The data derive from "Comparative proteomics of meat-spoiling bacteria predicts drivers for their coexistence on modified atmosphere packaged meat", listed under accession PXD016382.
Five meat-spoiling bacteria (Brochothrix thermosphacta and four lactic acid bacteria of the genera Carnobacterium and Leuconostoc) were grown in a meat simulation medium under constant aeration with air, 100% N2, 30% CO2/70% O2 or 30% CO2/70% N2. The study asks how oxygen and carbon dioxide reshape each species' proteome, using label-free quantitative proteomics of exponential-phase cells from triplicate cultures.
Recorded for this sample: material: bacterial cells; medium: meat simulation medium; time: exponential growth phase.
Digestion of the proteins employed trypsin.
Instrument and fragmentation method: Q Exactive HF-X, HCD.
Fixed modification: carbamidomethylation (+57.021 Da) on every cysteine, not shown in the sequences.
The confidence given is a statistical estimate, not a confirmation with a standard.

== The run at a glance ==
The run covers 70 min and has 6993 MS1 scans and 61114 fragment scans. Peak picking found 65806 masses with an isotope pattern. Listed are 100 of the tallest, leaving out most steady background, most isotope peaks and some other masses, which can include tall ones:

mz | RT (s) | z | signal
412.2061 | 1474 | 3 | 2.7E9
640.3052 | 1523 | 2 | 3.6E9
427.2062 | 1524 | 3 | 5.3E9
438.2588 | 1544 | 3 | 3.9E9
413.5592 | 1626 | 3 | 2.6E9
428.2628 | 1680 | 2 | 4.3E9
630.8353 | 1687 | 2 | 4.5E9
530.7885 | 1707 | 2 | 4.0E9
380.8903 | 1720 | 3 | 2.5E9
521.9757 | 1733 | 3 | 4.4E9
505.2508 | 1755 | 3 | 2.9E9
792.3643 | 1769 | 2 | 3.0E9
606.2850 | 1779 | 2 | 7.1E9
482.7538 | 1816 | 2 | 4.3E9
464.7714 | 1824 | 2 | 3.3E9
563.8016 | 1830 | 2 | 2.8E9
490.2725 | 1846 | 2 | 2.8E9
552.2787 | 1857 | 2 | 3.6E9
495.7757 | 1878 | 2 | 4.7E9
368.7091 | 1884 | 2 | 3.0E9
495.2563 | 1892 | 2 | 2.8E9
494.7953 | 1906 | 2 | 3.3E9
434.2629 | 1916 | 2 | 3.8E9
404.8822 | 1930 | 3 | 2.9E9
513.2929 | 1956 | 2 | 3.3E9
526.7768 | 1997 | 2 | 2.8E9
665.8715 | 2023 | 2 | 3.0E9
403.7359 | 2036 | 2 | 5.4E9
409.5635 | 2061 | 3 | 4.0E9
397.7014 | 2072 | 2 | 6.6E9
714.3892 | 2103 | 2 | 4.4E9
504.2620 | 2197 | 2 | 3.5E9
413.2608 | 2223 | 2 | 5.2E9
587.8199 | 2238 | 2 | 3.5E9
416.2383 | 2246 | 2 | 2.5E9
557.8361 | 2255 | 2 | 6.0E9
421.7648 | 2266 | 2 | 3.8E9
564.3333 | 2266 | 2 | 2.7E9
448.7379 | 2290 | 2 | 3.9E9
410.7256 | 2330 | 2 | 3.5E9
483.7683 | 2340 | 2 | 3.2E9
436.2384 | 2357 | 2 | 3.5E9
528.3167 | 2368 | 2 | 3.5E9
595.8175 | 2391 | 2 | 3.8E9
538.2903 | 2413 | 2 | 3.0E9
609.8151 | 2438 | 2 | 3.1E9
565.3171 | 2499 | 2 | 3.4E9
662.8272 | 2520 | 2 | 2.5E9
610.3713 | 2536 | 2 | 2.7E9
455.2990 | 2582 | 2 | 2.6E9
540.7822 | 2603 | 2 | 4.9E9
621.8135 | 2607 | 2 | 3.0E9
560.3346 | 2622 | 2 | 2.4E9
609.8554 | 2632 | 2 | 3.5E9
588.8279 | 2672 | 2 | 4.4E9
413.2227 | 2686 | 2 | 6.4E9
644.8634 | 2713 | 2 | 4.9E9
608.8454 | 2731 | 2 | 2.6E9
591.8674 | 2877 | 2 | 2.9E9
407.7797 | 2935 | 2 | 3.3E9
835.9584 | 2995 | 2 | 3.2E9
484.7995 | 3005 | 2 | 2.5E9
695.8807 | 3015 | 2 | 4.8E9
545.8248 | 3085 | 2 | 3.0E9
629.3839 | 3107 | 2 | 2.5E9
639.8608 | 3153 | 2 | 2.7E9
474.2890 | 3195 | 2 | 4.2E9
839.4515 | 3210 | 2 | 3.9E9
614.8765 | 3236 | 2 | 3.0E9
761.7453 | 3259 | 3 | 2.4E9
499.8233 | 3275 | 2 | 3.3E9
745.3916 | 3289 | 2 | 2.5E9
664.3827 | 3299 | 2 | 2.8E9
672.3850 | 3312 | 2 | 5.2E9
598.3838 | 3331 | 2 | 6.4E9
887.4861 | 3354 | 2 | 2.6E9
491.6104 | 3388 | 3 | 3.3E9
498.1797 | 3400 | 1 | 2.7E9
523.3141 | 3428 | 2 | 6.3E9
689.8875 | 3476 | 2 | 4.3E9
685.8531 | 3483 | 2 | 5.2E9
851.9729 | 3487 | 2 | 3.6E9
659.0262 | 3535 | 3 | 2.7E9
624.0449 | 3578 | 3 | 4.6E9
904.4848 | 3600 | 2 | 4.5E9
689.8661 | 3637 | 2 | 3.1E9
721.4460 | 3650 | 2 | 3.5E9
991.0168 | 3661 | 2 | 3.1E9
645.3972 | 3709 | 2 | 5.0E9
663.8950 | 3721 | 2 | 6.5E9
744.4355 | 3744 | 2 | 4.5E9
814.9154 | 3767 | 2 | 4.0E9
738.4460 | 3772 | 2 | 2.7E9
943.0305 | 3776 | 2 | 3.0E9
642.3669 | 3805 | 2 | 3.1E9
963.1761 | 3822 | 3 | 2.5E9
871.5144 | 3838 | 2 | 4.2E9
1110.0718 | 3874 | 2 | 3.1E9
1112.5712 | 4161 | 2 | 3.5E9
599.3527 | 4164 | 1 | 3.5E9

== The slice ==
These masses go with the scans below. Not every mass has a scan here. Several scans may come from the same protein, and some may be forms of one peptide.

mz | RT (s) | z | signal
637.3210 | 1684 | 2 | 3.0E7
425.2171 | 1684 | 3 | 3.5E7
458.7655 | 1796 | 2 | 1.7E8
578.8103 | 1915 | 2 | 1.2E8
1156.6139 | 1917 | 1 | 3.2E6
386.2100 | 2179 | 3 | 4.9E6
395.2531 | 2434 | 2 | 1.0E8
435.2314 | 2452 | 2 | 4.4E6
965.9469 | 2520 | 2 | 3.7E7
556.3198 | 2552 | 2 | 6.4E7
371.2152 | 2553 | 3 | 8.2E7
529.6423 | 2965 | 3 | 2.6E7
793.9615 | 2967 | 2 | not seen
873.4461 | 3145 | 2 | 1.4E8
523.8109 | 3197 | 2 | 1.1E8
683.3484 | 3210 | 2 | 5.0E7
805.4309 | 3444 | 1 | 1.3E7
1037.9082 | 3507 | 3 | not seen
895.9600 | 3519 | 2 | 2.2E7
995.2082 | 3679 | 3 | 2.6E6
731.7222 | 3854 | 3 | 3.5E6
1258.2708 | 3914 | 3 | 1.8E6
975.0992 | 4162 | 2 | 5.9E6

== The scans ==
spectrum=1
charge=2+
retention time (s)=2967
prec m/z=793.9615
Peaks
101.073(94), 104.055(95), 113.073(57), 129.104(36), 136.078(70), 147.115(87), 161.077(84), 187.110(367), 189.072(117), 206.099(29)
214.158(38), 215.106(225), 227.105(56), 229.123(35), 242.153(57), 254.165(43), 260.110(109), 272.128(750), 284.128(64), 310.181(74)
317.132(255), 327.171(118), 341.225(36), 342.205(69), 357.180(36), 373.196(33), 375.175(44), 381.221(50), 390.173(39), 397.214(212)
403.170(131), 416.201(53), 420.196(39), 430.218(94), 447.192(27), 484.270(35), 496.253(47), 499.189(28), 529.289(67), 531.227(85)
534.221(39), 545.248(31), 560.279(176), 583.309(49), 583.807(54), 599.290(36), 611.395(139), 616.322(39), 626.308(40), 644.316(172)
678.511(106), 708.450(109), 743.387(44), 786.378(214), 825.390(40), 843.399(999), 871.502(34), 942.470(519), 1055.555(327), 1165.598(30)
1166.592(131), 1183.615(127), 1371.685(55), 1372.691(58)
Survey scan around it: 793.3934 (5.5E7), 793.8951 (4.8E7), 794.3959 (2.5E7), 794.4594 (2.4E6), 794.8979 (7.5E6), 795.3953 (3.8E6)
Plausible peptides: {"IFNELVASLNNKPK": "60%"}
Peak annotations: y1 147.12, y5-NH3 583.31, y8 871.50

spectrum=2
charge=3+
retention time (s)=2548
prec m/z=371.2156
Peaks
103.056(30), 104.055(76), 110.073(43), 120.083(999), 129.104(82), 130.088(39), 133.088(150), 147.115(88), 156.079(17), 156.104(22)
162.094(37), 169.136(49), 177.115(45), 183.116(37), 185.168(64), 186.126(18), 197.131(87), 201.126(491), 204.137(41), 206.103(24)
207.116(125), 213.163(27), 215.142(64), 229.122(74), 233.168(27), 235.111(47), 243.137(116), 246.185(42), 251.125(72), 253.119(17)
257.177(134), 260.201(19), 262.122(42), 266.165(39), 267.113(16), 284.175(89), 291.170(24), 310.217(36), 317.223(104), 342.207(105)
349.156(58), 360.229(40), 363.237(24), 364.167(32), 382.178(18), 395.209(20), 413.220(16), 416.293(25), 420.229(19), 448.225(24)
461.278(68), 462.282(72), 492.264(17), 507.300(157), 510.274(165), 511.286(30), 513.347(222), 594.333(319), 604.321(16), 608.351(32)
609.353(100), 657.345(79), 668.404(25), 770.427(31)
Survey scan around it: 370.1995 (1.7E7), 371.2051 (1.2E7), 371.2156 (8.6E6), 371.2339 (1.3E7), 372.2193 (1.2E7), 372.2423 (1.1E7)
Plausible peptides: {"IEVIFPEHK": "99%"}
Peak annotations: imm. F 120.08, y4 510.27, y3++ 207.12, b2 243.14, b3 342.21, y2 284.18, y1 147.12, y1-H2O 129.10, y5 657.35, a2 215.14, imm. H 110.07, y1-NH3 130.09, y2-H2O 266.17, int. PEH 364.17, y6 770.43, y3-H2O 395.21, y4-H2O 492.26, y3 413.22

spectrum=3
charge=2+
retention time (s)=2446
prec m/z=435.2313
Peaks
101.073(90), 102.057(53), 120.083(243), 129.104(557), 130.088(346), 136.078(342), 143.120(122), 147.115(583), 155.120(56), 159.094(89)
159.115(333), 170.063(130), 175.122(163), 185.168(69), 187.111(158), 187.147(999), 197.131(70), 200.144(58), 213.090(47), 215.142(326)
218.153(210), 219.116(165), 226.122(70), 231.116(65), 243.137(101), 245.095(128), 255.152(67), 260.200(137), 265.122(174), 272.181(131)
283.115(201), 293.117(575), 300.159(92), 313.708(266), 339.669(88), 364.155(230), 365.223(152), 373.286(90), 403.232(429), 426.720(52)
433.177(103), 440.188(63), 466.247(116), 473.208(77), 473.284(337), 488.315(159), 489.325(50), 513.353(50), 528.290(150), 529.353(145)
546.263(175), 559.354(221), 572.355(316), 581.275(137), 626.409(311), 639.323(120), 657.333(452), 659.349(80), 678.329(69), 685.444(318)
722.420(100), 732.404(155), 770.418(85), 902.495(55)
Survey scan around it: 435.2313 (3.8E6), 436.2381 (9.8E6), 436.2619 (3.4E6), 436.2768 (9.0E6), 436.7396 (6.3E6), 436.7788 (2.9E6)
Plausible peptides: {"M[Oxidation]YADLLK": "98%"}
Peak annotations: y1 147.12, y1-H2O 129.10, precursor-CH4SO++ 403.23, y1-NH3 130.09, imm. Y 136.08, y5 559.35, a2 283.12, b5-CH4SO 546.26, y4 488.32, y2 260.20, b4-CH4SO 433.18, y6 722.42, y3 373.29, b6-CH4SO 659.35, precursor-NH3++ 426.72

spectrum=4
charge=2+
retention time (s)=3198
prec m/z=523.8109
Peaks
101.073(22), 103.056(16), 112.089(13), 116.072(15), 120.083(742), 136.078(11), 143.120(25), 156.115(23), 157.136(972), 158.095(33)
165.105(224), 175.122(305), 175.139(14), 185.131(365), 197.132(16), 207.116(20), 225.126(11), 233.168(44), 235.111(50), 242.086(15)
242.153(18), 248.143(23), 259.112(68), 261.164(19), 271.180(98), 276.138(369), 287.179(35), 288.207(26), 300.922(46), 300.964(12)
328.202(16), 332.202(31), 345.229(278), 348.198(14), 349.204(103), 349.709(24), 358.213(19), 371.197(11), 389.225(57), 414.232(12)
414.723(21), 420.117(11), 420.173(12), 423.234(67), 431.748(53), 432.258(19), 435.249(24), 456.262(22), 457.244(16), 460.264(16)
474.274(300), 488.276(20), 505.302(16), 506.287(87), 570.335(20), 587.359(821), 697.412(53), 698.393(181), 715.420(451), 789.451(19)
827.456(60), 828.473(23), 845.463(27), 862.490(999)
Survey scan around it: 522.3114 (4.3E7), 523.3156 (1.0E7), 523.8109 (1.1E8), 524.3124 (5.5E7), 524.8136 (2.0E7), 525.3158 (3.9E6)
Plausible peptides: {"AIFQLEGLR": "99%"}
Peak annotations: y7 862.49, a2 157.14, y5 587.36, imm. F 120.08, y6 715.42, int. FQ 276.14, b2 185.13, y1 175.12, y4 474.27, y3 345.23, y6-NH3 698.39, y2-NH3 271.18, y7-NH3++ 423.23, int. IFQ 389.23, y7++ 431.75, y6-H2O 697.41, int. IF-CO 233.17, y1-NH3 158.10, b3 332.20, y7-NH3 845.46, y2 288.21, int. FQ-CO 248.14, imm. Q 101.07, y4-H2O 456.26, y5-NH3 570.34, y6++ 358.21, int. IF 261.16, int. QL 242.15, b4 460.26, y4-NH3 457.24, y3-NH3 328.20, imm. R-NH3 112.09, int. QLE 371.20

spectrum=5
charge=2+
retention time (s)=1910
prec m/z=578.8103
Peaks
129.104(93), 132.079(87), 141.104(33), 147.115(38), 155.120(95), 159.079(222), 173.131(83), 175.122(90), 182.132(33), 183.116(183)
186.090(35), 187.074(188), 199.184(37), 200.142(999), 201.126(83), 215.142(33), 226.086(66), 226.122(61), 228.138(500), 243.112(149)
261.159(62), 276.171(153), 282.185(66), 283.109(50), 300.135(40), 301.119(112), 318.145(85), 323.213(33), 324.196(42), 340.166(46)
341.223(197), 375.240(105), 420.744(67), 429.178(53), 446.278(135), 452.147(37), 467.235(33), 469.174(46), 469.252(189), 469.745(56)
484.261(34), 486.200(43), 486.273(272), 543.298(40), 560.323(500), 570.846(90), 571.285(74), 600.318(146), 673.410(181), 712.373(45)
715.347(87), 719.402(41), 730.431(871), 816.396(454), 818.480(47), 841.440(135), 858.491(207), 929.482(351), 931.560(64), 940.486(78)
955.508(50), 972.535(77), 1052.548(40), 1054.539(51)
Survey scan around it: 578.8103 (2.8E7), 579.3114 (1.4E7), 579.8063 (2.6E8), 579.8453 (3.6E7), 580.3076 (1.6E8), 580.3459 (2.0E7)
Plausible peptides: {"NLITDNPQNK": "99%"}
Peak annotations: a2 200.14, b2 228.14, y7 816.40, y8 929.48, y4 486.27, b3 341.22, y5 600.32, y1-H2O 129.10, y6 715.35, y2 261.16, int. NPQ 340.17, b3-NH3 324.20, y1 147.12, b3-H2O 323.21
Probable second peptide in the scan: DANQGINAVTR [z=2] - y1 175.12, b2 187.07, y2 276.17, b3 301.12, y3 375.24, b4 429.18, y4 446.28, b5 486.20, y5 560.32, y6 673.41, y7 730.43, y8 858.49, y9 972.54

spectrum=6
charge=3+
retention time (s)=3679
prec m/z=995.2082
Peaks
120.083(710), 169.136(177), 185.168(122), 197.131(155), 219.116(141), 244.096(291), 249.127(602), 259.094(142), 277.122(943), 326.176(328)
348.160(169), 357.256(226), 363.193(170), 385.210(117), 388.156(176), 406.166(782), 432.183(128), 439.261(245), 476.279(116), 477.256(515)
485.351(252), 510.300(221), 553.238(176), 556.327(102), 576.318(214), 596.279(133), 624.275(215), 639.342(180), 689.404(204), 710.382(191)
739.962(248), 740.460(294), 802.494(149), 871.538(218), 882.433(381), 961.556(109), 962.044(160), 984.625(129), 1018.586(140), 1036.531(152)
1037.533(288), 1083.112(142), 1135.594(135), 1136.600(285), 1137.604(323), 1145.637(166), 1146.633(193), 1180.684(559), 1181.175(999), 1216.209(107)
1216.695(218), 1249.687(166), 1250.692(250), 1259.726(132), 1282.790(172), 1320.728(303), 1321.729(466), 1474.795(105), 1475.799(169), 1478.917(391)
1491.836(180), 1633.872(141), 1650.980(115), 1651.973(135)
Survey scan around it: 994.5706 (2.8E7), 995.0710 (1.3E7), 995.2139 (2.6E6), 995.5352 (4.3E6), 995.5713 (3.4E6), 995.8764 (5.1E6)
Plausible peptides: {"FEEFAPVELAEAGDPVGLQIGTLDKPIK": "90%"}
Peak annotations: b2 277.12, b3 406.17, imm. F 120.08, a2 249.13, y23++ 1180.68, y14 1478.92, int. PVE 326.18, y14++ isotope 740.46, int. AGD 244.10, y4 485.35, y14++ 739.96, int. PVEL 439.26, y3 357.26, int. PVELA 510.30, y8 871.54, b5 624.28, int. PVELAE 639.34, b4 553.24, b3-H2O 388.16, y12 1282.79, int. EFA 348.16, y16 isotope 1651.97, a5 596.28, y9 984.63, y16 1650.98, y19++ 961.56

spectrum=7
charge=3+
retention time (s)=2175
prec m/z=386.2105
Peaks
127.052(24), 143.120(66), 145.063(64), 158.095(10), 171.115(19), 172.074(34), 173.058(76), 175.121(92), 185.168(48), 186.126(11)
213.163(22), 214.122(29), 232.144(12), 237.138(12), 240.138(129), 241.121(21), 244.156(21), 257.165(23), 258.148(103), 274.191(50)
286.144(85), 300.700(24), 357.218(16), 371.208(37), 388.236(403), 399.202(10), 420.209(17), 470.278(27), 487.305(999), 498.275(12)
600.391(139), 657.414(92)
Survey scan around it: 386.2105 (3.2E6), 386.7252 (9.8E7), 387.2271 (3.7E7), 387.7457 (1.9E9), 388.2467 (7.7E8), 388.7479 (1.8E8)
Plausible peptides: {"VHLAVDTGMGR selected as M+1": "30%"}
Peak annotations: y1 175.12, y4 420.21, y2 232.14, b2 237.14, y1-NH3 158.10

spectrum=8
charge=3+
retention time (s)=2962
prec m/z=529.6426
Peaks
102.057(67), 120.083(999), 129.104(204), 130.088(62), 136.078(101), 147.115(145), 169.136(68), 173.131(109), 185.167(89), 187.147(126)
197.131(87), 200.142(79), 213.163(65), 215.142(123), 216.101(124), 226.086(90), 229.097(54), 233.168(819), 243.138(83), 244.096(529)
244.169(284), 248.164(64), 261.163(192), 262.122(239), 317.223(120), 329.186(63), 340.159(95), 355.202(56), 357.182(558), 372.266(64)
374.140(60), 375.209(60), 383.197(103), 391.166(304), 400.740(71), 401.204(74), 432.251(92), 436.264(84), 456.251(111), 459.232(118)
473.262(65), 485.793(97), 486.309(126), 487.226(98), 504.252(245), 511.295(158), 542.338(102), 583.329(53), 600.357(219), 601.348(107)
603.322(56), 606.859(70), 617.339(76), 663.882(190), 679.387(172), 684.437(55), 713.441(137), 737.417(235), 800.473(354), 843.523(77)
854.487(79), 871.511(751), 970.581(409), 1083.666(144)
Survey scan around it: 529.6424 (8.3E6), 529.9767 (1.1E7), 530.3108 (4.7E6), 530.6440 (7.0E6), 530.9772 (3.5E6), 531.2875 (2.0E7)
Plausible peptides: {"IFNELVASLNNKPK": "99%"}
Peak annotations: imm. F 120.08, a2 233.17, y8 871.51, int. NEL 357.18, int. NE 244.10, y9 970.58, y7 800.47, int. FNE 391.17, y2 244.17, b4 504.25, int. FN 262.12, y13++ 737.42, y5 600.36, y1-H2O 129.10, b2 261.16, y12++ 663.88, y1 147.12, y10 1083.67, y6 713.44, y4 486.31, int. NE-CO 216.10, int. EL-CO 215.14, int. NELV 456.25, y10++ 542.34, b4-NH3 487.23, y9++ 485.79, int. NE-H2O 226.09, int. LV-CO 185.17, y8++ 436.26, int. EL 243.14, y8-NH3 854.49, b5 617.34, y7++ 400.74, y11++ 606.86, imm. E 102.06, int. LV 213.16, y3 372.27, y1-NH3 130.09, b3 375.21, int. NN 229.10, y5-NH3 583.33

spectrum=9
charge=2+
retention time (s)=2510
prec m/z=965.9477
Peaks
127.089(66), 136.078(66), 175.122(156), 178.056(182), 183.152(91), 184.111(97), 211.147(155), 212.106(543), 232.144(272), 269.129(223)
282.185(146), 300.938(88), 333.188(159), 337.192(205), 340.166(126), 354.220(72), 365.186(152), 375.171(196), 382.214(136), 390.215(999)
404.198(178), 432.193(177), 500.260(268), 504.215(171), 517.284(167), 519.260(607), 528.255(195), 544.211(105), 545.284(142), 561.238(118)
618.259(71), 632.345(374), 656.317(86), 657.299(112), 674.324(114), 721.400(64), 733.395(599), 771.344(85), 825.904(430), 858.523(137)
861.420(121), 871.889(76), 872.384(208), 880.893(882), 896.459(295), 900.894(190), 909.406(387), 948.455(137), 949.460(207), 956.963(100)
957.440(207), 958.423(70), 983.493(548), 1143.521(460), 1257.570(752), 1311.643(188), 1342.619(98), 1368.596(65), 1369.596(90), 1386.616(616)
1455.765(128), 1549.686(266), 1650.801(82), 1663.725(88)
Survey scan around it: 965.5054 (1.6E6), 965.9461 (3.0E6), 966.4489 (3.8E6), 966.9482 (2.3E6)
Plausible peptides: {"IGPNYENCSYTLEGTGR": "99%"}
Peak annotations: y4 390.22, y15++ 880.89, y11 1257.57, y12 1386.62, y5 519.26, y7 733.40, y9 983.49, int. PN 212.11, y10 1143.52, y16++ 909.41, y6 632.35, y8 896.46, y2 232.14, y13 1549.69, int. GPN 269.13, y15-NH3++ 872.38, precursor-NH3++ 957.44, int. PNY 375.17, b5-NH3 528.26, y16-NH3++ 900.89, int. GPNY 432.19, int. PNYE 504.22, a5 517.28, y1 175.12, b4-NH3 365.19, b5 545.28, b4 382.21, b6 674.32, b6-NH3 657.30, int. PN-CO 184.11, y12-NH3 1369.60, y14 1663.73, b6-H2O 656.32, b7-NH3 771.34, y15-H2O++ 871.89, a4 354.22, int. PNYEN 618.26, imm. Y 136.08, y12-H2O 1368.60

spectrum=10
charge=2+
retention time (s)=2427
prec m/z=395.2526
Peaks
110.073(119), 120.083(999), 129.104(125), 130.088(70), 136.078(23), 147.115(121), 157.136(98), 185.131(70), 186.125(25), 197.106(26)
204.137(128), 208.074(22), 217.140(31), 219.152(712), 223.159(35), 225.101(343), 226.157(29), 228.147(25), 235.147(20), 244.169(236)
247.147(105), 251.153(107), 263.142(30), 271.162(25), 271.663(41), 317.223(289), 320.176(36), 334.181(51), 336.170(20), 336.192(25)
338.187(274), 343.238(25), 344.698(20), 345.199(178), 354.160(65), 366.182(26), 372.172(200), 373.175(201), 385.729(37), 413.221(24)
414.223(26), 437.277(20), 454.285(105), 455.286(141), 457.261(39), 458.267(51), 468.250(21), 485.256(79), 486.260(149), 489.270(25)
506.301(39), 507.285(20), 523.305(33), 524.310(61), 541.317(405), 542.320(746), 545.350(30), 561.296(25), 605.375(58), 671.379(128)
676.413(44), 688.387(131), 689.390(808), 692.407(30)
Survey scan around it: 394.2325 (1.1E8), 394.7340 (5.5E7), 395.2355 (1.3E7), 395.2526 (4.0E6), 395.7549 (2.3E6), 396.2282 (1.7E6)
Plausible peptides: {"LAVYVPK": "90%"}
Peak annotations: y2 244.17, y1-H2O 129.10, y1 147.12, a2 157.14, y1-NH3 130.09, b2 185.13, y5 605.38, y6 676.41, y4 506.30, y2-H2O 226.16, y3 343.24, imm. Y 136.08

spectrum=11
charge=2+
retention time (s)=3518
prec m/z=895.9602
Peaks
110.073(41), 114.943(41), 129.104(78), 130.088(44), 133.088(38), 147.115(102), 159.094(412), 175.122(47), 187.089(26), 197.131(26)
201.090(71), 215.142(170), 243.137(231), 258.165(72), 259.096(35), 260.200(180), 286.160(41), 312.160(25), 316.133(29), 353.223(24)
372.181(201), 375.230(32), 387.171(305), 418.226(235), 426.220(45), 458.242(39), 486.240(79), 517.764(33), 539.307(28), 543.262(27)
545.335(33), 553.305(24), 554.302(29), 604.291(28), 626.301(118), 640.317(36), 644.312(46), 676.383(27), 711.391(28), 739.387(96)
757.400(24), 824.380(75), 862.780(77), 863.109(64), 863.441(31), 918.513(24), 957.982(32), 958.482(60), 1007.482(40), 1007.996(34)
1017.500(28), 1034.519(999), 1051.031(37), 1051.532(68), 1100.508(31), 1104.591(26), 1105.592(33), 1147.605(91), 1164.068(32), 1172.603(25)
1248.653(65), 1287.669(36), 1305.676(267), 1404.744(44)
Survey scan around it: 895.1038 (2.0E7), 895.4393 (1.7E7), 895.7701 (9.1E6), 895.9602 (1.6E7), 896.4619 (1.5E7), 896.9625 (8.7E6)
Plausible peptides: {"AEWVGTIPIGYADGWR": "99%"}
Peak annotations: y9 1034.52, imm. W 159.09, b3 387.17, y12 1305.68, y3 418.23, int. TI 215.14, b6-H2O 626.30, b7-H2O 739.39, y10 1147.61, b4 486.24, y7 824.38, int. WV-CO 258.17, b2 201.09, y11 1248.65, y1 175.12, b6 644.31, y13 1404.74, int. WV 286.16, y12-H2O 1287.67, y9++ 517.76, int. EW 316.13, y9-NH3 1017.50, y5 604.29, b5 543.26, int. TI-H2O 197.13, b7 757.40

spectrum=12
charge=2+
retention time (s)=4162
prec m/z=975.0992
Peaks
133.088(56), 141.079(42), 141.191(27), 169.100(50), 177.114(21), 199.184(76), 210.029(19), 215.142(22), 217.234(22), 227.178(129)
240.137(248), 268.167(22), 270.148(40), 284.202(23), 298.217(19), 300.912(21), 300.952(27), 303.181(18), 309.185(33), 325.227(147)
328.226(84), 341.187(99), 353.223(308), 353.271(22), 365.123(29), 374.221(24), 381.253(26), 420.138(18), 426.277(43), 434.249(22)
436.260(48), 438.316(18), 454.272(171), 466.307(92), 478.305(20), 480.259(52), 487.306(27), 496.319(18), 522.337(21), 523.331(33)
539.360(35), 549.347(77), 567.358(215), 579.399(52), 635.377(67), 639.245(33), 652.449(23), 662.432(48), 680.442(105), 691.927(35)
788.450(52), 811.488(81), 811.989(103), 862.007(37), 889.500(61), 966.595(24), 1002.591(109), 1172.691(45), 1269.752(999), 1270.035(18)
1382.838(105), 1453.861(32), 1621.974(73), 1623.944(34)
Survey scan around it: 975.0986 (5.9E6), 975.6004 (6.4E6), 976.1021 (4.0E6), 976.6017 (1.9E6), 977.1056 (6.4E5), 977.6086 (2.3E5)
Plausible peptides: {"IITPAALPGILTGMILAAGR": "99%"}
Peak annotations: y13 1269.75, int. PAAL 353.22, int. PAA 240.14, b6 567.36, b2 227.18, y10 1002.59, b7 680.44, y14 1382.84, y17++ isotope 811.99, int. TPAA 341.19, b3 328.23, y17++ 811.49, b6-H2O 549.35, a2 199.18, y17 1621.97, y13++ 635.38, y9 889.50, y8 788.45, int. PA 169.10, b7-H2O 662.43, y12 1172.69, int. TPA 270.15, y18++ 862.01, a6 539.36, y14++ 691.93, y15 1453.86, y5 487.31, int. LPGI 381.25, precursor-NH3++ 966.60, y4 374.22, int. GIL 284.20, a7 652.45, int. IT 215.14, int. LPG 268.17, b5-H2O 478.31, int. ILA 298.22, b5 496.32, y3 303.18

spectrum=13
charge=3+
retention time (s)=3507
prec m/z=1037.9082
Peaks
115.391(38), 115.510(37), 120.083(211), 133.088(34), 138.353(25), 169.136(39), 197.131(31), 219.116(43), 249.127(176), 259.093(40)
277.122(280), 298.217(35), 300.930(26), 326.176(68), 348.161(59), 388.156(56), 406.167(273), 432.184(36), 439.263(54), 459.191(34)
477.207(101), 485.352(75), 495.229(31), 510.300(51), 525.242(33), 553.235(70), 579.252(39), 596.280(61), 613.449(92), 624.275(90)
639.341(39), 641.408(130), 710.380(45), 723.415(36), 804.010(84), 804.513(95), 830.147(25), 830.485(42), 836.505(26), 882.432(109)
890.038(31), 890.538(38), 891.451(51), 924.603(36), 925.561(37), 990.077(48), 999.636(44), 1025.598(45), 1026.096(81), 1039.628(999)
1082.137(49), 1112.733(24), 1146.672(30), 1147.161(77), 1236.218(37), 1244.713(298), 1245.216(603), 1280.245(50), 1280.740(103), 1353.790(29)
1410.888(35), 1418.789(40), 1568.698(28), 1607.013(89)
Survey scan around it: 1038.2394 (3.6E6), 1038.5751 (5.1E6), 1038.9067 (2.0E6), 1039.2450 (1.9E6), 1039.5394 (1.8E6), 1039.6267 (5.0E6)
Compared with scan 6, this peptide measures about 128.10 Da heavier. Recurring here: that scan's b2, b3, b4 and b5. Shifted by that mass: that scan's y3 to 485.35 (y4 here), y4 to 613.45 (y5 here), y8 to 999.64 (y9 here), y12 to 1410.89 (y13 here), y14 to 1607.01 (y15 here).
Plausible peptides: {"FEEFAPVELAEAGDPVGLQIGTLDKPIKK": "90%"}
Peak annotations: y24++ isotope 1245.22, y24++ 1244.71, b2 277.12, b3 406.17, imm. F 120.08, a2 249.13, y25++ isotope 1280.74, int. EEFA 477.21, y15++ isotope 804.51, y5 613.45, b5 624.28, y15 1607.01, y15++ 804.01, y20++ isotope 1026.10, y4 485.35, b4 553.24, int. PVE 326.18, a5 596.28, int. EFA 348.16, b3-H2O 388.16, int. PVEL 439.26, int. PVELA 510.30, y25++ 1280.25, y21++ 1082.14, y19++ 990.08, y20++ 1025.60, y9 999.64, int. PVELAE 639.34, y17++ isotope 890.54, y24-NH3++ 1236.22, y18++ 925.56, y8-H2O 924.60, y13 1410.89, a4 525.24, y17++ 890.04

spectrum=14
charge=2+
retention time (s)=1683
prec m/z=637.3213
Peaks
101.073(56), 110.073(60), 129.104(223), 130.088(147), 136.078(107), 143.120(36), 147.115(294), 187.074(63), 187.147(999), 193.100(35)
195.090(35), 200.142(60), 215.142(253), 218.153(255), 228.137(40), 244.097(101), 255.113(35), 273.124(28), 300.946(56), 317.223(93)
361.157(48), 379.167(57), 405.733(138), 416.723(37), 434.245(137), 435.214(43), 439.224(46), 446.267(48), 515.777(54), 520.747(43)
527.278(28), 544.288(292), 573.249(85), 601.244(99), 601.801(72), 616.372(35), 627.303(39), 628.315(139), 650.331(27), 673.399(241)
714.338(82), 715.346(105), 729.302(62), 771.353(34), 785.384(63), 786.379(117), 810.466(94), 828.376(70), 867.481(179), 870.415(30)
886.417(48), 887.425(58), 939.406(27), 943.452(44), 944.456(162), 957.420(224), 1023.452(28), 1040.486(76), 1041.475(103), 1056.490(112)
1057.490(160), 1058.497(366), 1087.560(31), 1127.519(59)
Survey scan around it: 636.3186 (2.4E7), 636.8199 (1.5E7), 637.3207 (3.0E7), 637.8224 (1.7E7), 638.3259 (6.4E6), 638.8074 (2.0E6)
Plausible peptides: {"ADGYGHGAVEVAK": "99%"}
Peak annotations: y1 147.12, y11++ 544.29, y2 218.15, y7 673.40, b10 957.42, y1-H2O 129.10, y9 867.48, y1-NH3 130.09, precursor-H2O++ 628.32, y8++ 405.73, y9++ 434.25, b11 1056.49, imm. Y 136.08, b3 244.10, b6 601.24, y8 810.47, y3 317.22, a6 573.25, y12++ 601.80, b9 828.38, b2 187.07, b8 729.30, imm. H 110.07, y2-H2O 200.14, b12 1127.52, y10++ 515.78, y4 446.27, int. GAV 228.14, int. GH 195.09, y6 616.37, y11 1087.56, b10-H2O 939.41
Probable second peptide in the scan: TLNGTASSTYEK [z=2] - b2 215.14, y3 439.22, y6 714.34, y7 785.38, y9 943.45, y10 1057.49

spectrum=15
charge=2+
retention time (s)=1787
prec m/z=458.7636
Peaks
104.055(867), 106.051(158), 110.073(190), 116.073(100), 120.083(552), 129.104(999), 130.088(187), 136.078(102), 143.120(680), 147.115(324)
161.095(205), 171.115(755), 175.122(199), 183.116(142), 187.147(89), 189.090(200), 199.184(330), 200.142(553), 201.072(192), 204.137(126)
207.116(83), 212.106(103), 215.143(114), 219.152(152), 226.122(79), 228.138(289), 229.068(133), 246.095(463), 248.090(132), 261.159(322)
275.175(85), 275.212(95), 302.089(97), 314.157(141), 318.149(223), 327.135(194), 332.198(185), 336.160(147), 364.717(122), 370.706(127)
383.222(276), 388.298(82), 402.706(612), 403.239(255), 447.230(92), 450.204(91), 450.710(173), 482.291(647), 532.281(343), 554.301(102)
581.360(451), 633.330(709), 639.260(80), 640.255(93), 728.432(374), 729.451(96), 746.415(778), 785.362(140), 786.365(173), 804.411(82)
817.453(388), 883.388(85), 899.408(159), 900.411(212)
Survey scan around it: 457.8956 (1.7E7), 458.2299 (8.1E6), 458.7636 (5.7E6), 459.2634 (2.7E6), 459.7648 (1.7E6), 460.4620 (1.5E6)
Plausible peptides: {"VALTEAGAGK": "99%"}
Peak annotations: y1-H2O 129.10, y8 746.42, b2 171.12, y7 633.33, a2 143.12, y9 817.45, y6 532.28, y1 147.12, y5 403.24, y1-NH3 130.09, y4 332.20, y2 204.14, y3 275.18

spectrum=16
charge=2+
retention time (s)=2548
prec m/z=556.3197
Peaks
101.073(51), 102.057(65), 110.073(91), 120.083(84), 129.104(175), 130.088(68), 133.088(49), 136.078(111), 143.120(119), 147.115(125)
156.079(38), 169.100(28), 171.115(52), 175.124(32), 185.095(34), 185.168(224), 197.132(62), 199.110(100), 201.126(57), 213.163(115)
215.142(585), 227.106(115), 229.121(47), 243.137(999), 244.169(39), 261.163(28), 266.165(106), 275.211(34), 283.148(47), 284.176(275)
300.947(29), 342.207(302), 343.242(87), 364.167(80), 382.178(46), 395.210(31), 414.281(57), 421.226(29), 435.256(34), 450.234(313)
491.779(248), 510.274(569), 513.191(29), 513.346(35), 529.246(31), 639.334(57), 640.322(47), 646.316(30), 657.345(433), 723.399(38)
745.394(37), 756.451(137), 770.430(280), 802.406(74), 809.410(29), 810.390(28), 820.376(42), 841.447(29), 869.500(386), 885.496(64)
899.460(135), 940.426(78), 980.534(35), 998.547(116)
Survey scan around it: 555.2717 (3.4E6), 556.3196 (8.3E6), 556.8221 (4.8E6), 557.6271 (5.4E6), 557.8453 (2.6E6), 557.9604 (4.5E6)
Same neutral mass as scan 2, in a different charge state and at about the same time. Shared peaks include that scan's b2, b3, y1, y2, y4, y5 and y6.
Plausible peptides: {"IEVIFPEHK": "99%"}
Peak annotations: b2 243.14, a2 215.14, y4 510.27, y5 657.35, y7 869.50, b3 342.21, y6 770.43, y2 284.18, int. VI-CO 185.17, y1-H2O 129.10, y1 147.12, y8 998.55, int. VI 213.16, int. PE 227.11, y2-H2O 266.17, int. PE-CO 199.11, imm. H 110.07, imm. F 120.08, int. PEH 364.17, y1-NH3 130.09, imm. E 102.06, int. EV-CO 201.13, y5-H2O 639.33, y5-NH3 640.32, int. EV 229.12, y8-H2O 980.53, y7++ 435.26, y3-H2O 395.21, int. IF 261.16
Probable second peptide in the scan: GAPEGWVAPVK [z=2] - y4 414.28, y5 513.35, y7 756.45, y8 885.50

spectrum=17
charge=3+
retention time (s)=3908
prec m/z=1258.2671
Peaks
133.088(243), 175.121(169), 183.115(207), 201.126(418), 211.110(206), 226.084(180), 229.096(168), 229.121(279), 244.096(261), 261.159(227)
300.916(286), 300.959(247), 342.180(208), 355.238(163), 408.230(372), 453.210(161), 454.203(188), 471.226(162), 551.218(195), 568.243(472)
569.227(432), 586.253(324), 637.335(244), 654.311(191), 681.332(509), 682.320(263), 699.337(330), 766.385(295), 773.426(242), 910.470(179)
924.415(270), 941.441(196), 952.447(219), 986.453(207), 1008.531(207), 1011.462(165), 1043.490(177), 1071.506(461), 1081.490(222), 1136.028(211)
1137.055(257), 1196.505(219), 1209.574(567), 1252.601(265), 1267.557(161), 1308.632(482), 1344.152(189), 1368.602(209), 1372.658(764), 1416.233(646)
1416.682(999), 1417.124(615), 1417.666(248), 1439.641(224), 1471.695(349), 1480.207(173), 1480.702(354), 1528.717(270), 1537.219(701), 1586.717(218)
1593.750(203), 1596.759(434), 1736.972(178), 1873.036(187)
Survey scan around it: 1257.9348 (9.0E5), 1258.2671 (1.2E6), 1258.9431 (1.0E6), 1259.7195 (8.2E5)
Plausible peptides: {"EVENNLNQSGAVVFEGIFTHFATADEADETQFNK selected as M+1": "98%"}
Peak annotations: y25++ 1372.66, y28++ 1537.22, y21++ 1209.57, b6-H2O 681.33, y23++ 1308.63, b5-H2O 568.24, y19++ 1071.51, b5-NH3 569.23, a2 201.13, y3 408.23, y27++ isotope 1480.70, y27-NH3++ 1471.70, b6 699.34, b5 586.25, y6 766.39, b2 229.12, b8-NH3 924.42, y28-NH3++ 1528.72, b6-NH3 682.32, int. EN 244.10, y5 637.34, y2 261.16, y13 1439.64, y9 1081.49, y8 952.45, y10 1196.51, y14 1586.72, y20++ 1136.03, y12 1368.60, int. NNL 342.18, y17++ 986.45, b2-H2O 211.11, b8 941.44, y24++ 1344.15, b4-H2O 454.20, int. EN-H2O 226.08, y27++ 1480.21, int. NN 229.10, int. ENNL 471.23, y11 1267.56

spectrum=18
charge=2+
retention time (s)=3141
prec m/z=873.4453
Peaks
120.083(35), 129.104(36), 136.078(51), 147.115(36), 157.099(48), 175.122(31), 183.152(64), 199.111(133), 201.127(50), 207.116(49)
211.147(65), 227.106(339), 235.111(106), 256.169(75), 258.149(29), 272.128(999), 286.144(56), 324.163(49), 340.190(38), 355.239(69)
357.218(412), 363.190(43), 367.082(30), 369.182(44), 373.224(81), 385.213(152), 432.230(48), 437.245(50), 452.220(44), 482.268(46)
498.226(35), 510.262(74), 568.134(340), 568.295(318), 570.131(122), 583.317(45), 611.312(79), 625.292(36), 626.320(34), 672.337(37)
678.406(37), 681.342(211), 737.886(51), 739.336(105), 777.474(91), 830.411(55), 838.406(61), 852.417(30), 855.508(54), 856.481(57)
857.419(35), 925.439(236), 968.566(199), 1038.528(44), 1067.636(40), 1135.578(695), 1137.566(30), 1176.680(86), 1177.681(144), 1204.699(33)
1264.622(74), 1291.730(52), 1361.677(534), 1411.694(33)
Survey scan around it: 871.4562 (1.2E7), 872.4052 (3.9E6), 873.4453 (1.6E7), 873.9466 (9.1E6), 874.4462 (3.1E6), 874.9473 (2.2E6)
Plausible peptides: {"VGDLPEPISVNDFSEK": "99%"}
Peak annotations: b3 272.13, y10 1135.58, y12 1361.68, a4 357.22, int. PE 227.11, y10++ 568.30, y8 925.44, y12++ 681.34, b4 385.21, int. PE-CO 199.11, int. FS 235.11, y6 739.34, b6 611.31, y4 510.26, y11 1264.62, int. LP 211.15, int. LP-CO 183.15, y7 838.41, int. GDL 286.14, y13++ 737.89, int. IS 201.13, int. LPEP 437.25, int. FS-CO 207.12, b2 157.10, b5 482.27, a6 583.32, y9 1038.53, y3 363.19, int. LPE 340.19, y12-H2O++ 672.34, a2 129.10, y5 625.29, y1 147.12, imm. F 120.08, int. PISVND 626.32, y2-H2O 258.15

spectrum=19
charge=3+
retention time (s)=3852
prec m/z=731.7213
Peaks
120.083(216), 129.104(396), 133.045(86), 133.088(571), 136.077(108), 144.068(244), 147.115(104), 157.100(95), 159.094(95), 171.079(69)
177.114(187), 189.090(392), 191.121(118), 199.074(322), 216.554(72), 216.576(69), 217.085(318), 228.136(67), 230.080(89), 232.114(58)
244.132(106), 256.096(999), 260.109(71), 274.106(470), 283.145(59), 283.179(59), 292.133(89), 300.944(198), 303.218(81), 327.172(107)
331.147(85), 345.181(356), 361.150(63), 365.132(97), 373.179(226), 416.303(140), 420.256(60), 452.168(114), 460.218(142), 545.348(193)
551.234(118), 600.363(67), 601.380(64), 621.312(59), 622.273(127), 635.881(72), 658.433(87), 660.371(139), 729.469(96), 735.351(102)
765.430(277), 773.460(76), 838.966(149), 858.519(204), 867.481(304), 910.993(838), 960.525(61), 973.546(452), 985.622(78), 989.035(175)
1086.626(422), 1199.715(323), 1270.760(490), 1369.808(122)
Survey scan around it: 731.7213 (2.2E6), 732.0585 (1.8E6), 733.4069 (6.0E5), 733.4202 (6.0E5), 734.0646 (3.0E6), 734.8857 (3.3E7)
Plausible peptides: {"DTGVSGFCVALLDEALELRK": "99%"}
Peak annotations: b3-H2O 256.10, y16++ 910.99, y11 1270.76, b3 274.11, y8 973.55, y9 1086.63, y1-H2O 129.10, a2 189.09, a4 345.18, y10 1199.72, b2-H2O 199.07, b2 217.09, y15++ 867.48, y13++ 765.43, b4 373.18, imm. F 120.08, y7 858.52, y4 545.35, y18++ 989.04, y14++ 838.97, y3 416.30, y12 1369.81, int. SGFC 452.17, int. GVS 244.13, y1 147.12, int. GFC 365.13, y6 729.47, int. GV 157.10, int. SGF 292.13, y5 658.43, imm. C(cam) 133.05, int. CVA 331.15, y2 303.22, y11++ 635.88, int. CV 260.11, y10++ 600.36, y17++ 960.53, int. CV-CO 232.11

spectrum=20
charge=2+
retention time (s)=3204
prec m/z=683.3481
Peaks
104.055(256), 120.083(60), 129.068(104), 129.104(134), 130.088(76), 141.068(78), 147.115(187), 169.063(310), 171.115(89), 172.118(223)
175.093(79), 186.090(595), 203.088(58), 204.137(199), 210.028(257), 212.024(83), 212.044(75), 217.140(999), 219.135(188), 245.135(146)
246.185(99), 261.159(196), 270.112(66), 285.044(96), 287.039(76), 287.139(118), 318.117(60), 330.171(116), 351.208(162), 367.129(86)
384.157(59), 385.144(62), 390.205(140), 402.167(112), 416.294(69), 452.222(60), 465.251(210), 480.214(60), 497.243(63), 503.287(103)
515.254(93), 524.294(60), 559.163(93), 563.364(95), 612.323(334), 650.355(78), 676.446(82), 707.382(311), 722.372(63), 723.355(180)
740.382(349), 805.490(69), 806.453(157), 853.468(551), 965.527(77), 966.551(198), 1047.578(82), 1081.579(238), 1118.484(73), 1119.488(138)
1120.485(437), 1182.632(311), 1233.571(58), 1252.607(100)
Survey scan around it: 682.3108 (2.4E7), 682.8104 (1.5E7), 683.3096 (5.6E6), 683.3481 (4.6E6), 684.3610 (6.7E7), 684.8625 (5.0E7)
Plausible peptides: {"LGDDCELFAVVK": "90%"}
Peak annotations: y1 147.12, y1-H2O 129.10, y11 1252.61, y2 246.19, y5 563.36, b2 171.12, y6 676.45, y8 965.53, y1-NH3 130.09, y4 416.29, y7 805.49, imm. F 120.08

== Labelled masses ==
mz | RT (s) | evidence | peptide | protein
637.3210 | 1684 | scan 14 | ADGYGHGAVEVAK | Alanine racemase (A0A7Z8CZR9)
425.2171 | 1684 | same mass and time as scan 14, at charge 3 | ADGYGHGAVEVAK | Alanine racemase (A0A7Z8CZR9)
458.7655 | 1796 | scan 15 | VALTEAGAGK | GTP cyclohydrolase 1 type 2 homolog (A0A7Z8CXW9)
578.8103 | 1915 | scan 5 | NLITDNPQNK | GTP cyclohydrolase 1 type 2 homolog (A0A7Z8CXW9)
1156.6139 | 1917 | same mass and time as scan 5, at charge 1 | NLITDNPQNK | GTP cyclohydrolase 1 type 2 homolog (A0A7Z8CXW9)
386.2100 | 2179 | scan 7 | VHLAVDTGMGR selected as M+1 (only a guess) | Alanine racemase (A0A7Z8CZR9), if the peptide is right
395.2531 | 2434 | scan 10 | LAVYVPK | GTP cyclohydrolase 1 type 2 homolog (A0A7Z8CXW9)
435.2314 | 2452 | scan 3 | M[Oxidation]YADLLK | GTP cyclohydrolase 1 type 2 homolog (A0A7Z8CXW9)
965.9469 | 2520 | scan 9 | IGPNYENCSYTLEGTGR | GTP cyclohydrolase 1 type 2 homolog (A0A7Z8CXW9)
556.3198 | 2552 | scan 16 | IEVIFPEHK | GTP cyclohydrolase 1 type 2 homolog (A0A7Z8CXW9)
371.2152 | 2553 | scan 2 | IEVIFPEHK | GTP cyclohydrolase 1 type 2 homolog (A0A7Z8CXW9)
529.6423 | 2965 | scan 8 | IFNELVASLNNKPK | Alanine racemase (A0A7Z8CZR9)
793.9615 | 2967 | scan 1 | IFNELVASLNNKPK (uncertain) | Alanine racemase (A0A7Z8CZR9), if the peptide is right
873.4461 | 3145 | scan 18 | VGDLPEPISVNDFSEK | GTP cyclohydrolase 1 type 2 homolog (A0A7Z8CXW9)
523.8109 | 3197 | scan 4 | AIFQLEGLR | GTP cyclohydrolase 1 type 2 homolog (A0A7Z8CXW9)
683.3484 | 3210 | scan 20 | LGDDCELFAVVK | Alanine racemase (A0A7Z8CZR9)
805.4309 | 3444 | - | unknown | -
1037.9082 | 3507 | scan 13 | FEEFAPVELAEAGDPVGLQIGTLDKPIKK | GTP cyclohydrolase 1 type 2 homolog (A0A7Z8CXW9)
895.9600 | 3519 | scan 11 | AEWVGTIPIGYADGWR | Alanine racemase (A0A7Z8CZR9)
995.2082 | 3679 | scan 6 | FEEFAPVELAEAGDPVGLQIGTLDKPIK | GTP cyclohydrolase 1 type 2 homolog (A0A7Z8CXW9)
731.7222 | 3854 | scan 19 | DTGVSGFCVALLDEALELRK | Alanine racemase (A0A7Z8CZR9)
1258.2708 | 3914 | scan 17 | EVENNLNQSGAVVFEGIFTHFATADEADETQFNK selected as M+1 | Alanine racemase (A0A7Z8CZR9)
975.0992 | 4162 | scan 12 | IITPAALPGILTGMILAAGR | pstA

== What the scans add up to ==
- Scans 2, 3, 4, 5, 6, 9, 10, 13, 15, 16 and 18: 10 peptides of GTP cyclohydrolase 1 type 2 homolog (CKN69_09840, A0A7Z8CXW9). These scans cover residues 13-41, 77-93, 139-145, 153-179, 204-212, 248-263 and 266-274 of its 374 residues.
- Scans 8, 11, 14, 17, 19 and 20: 6 peptides of Alanine racemase (CKN69_09010, A0A7Z8CZR9). These scans cover residues 29-53, 57-76, 149-182, 186-199 and 275-290 of its 370 residues. Scans 1 and 7 may belong here too.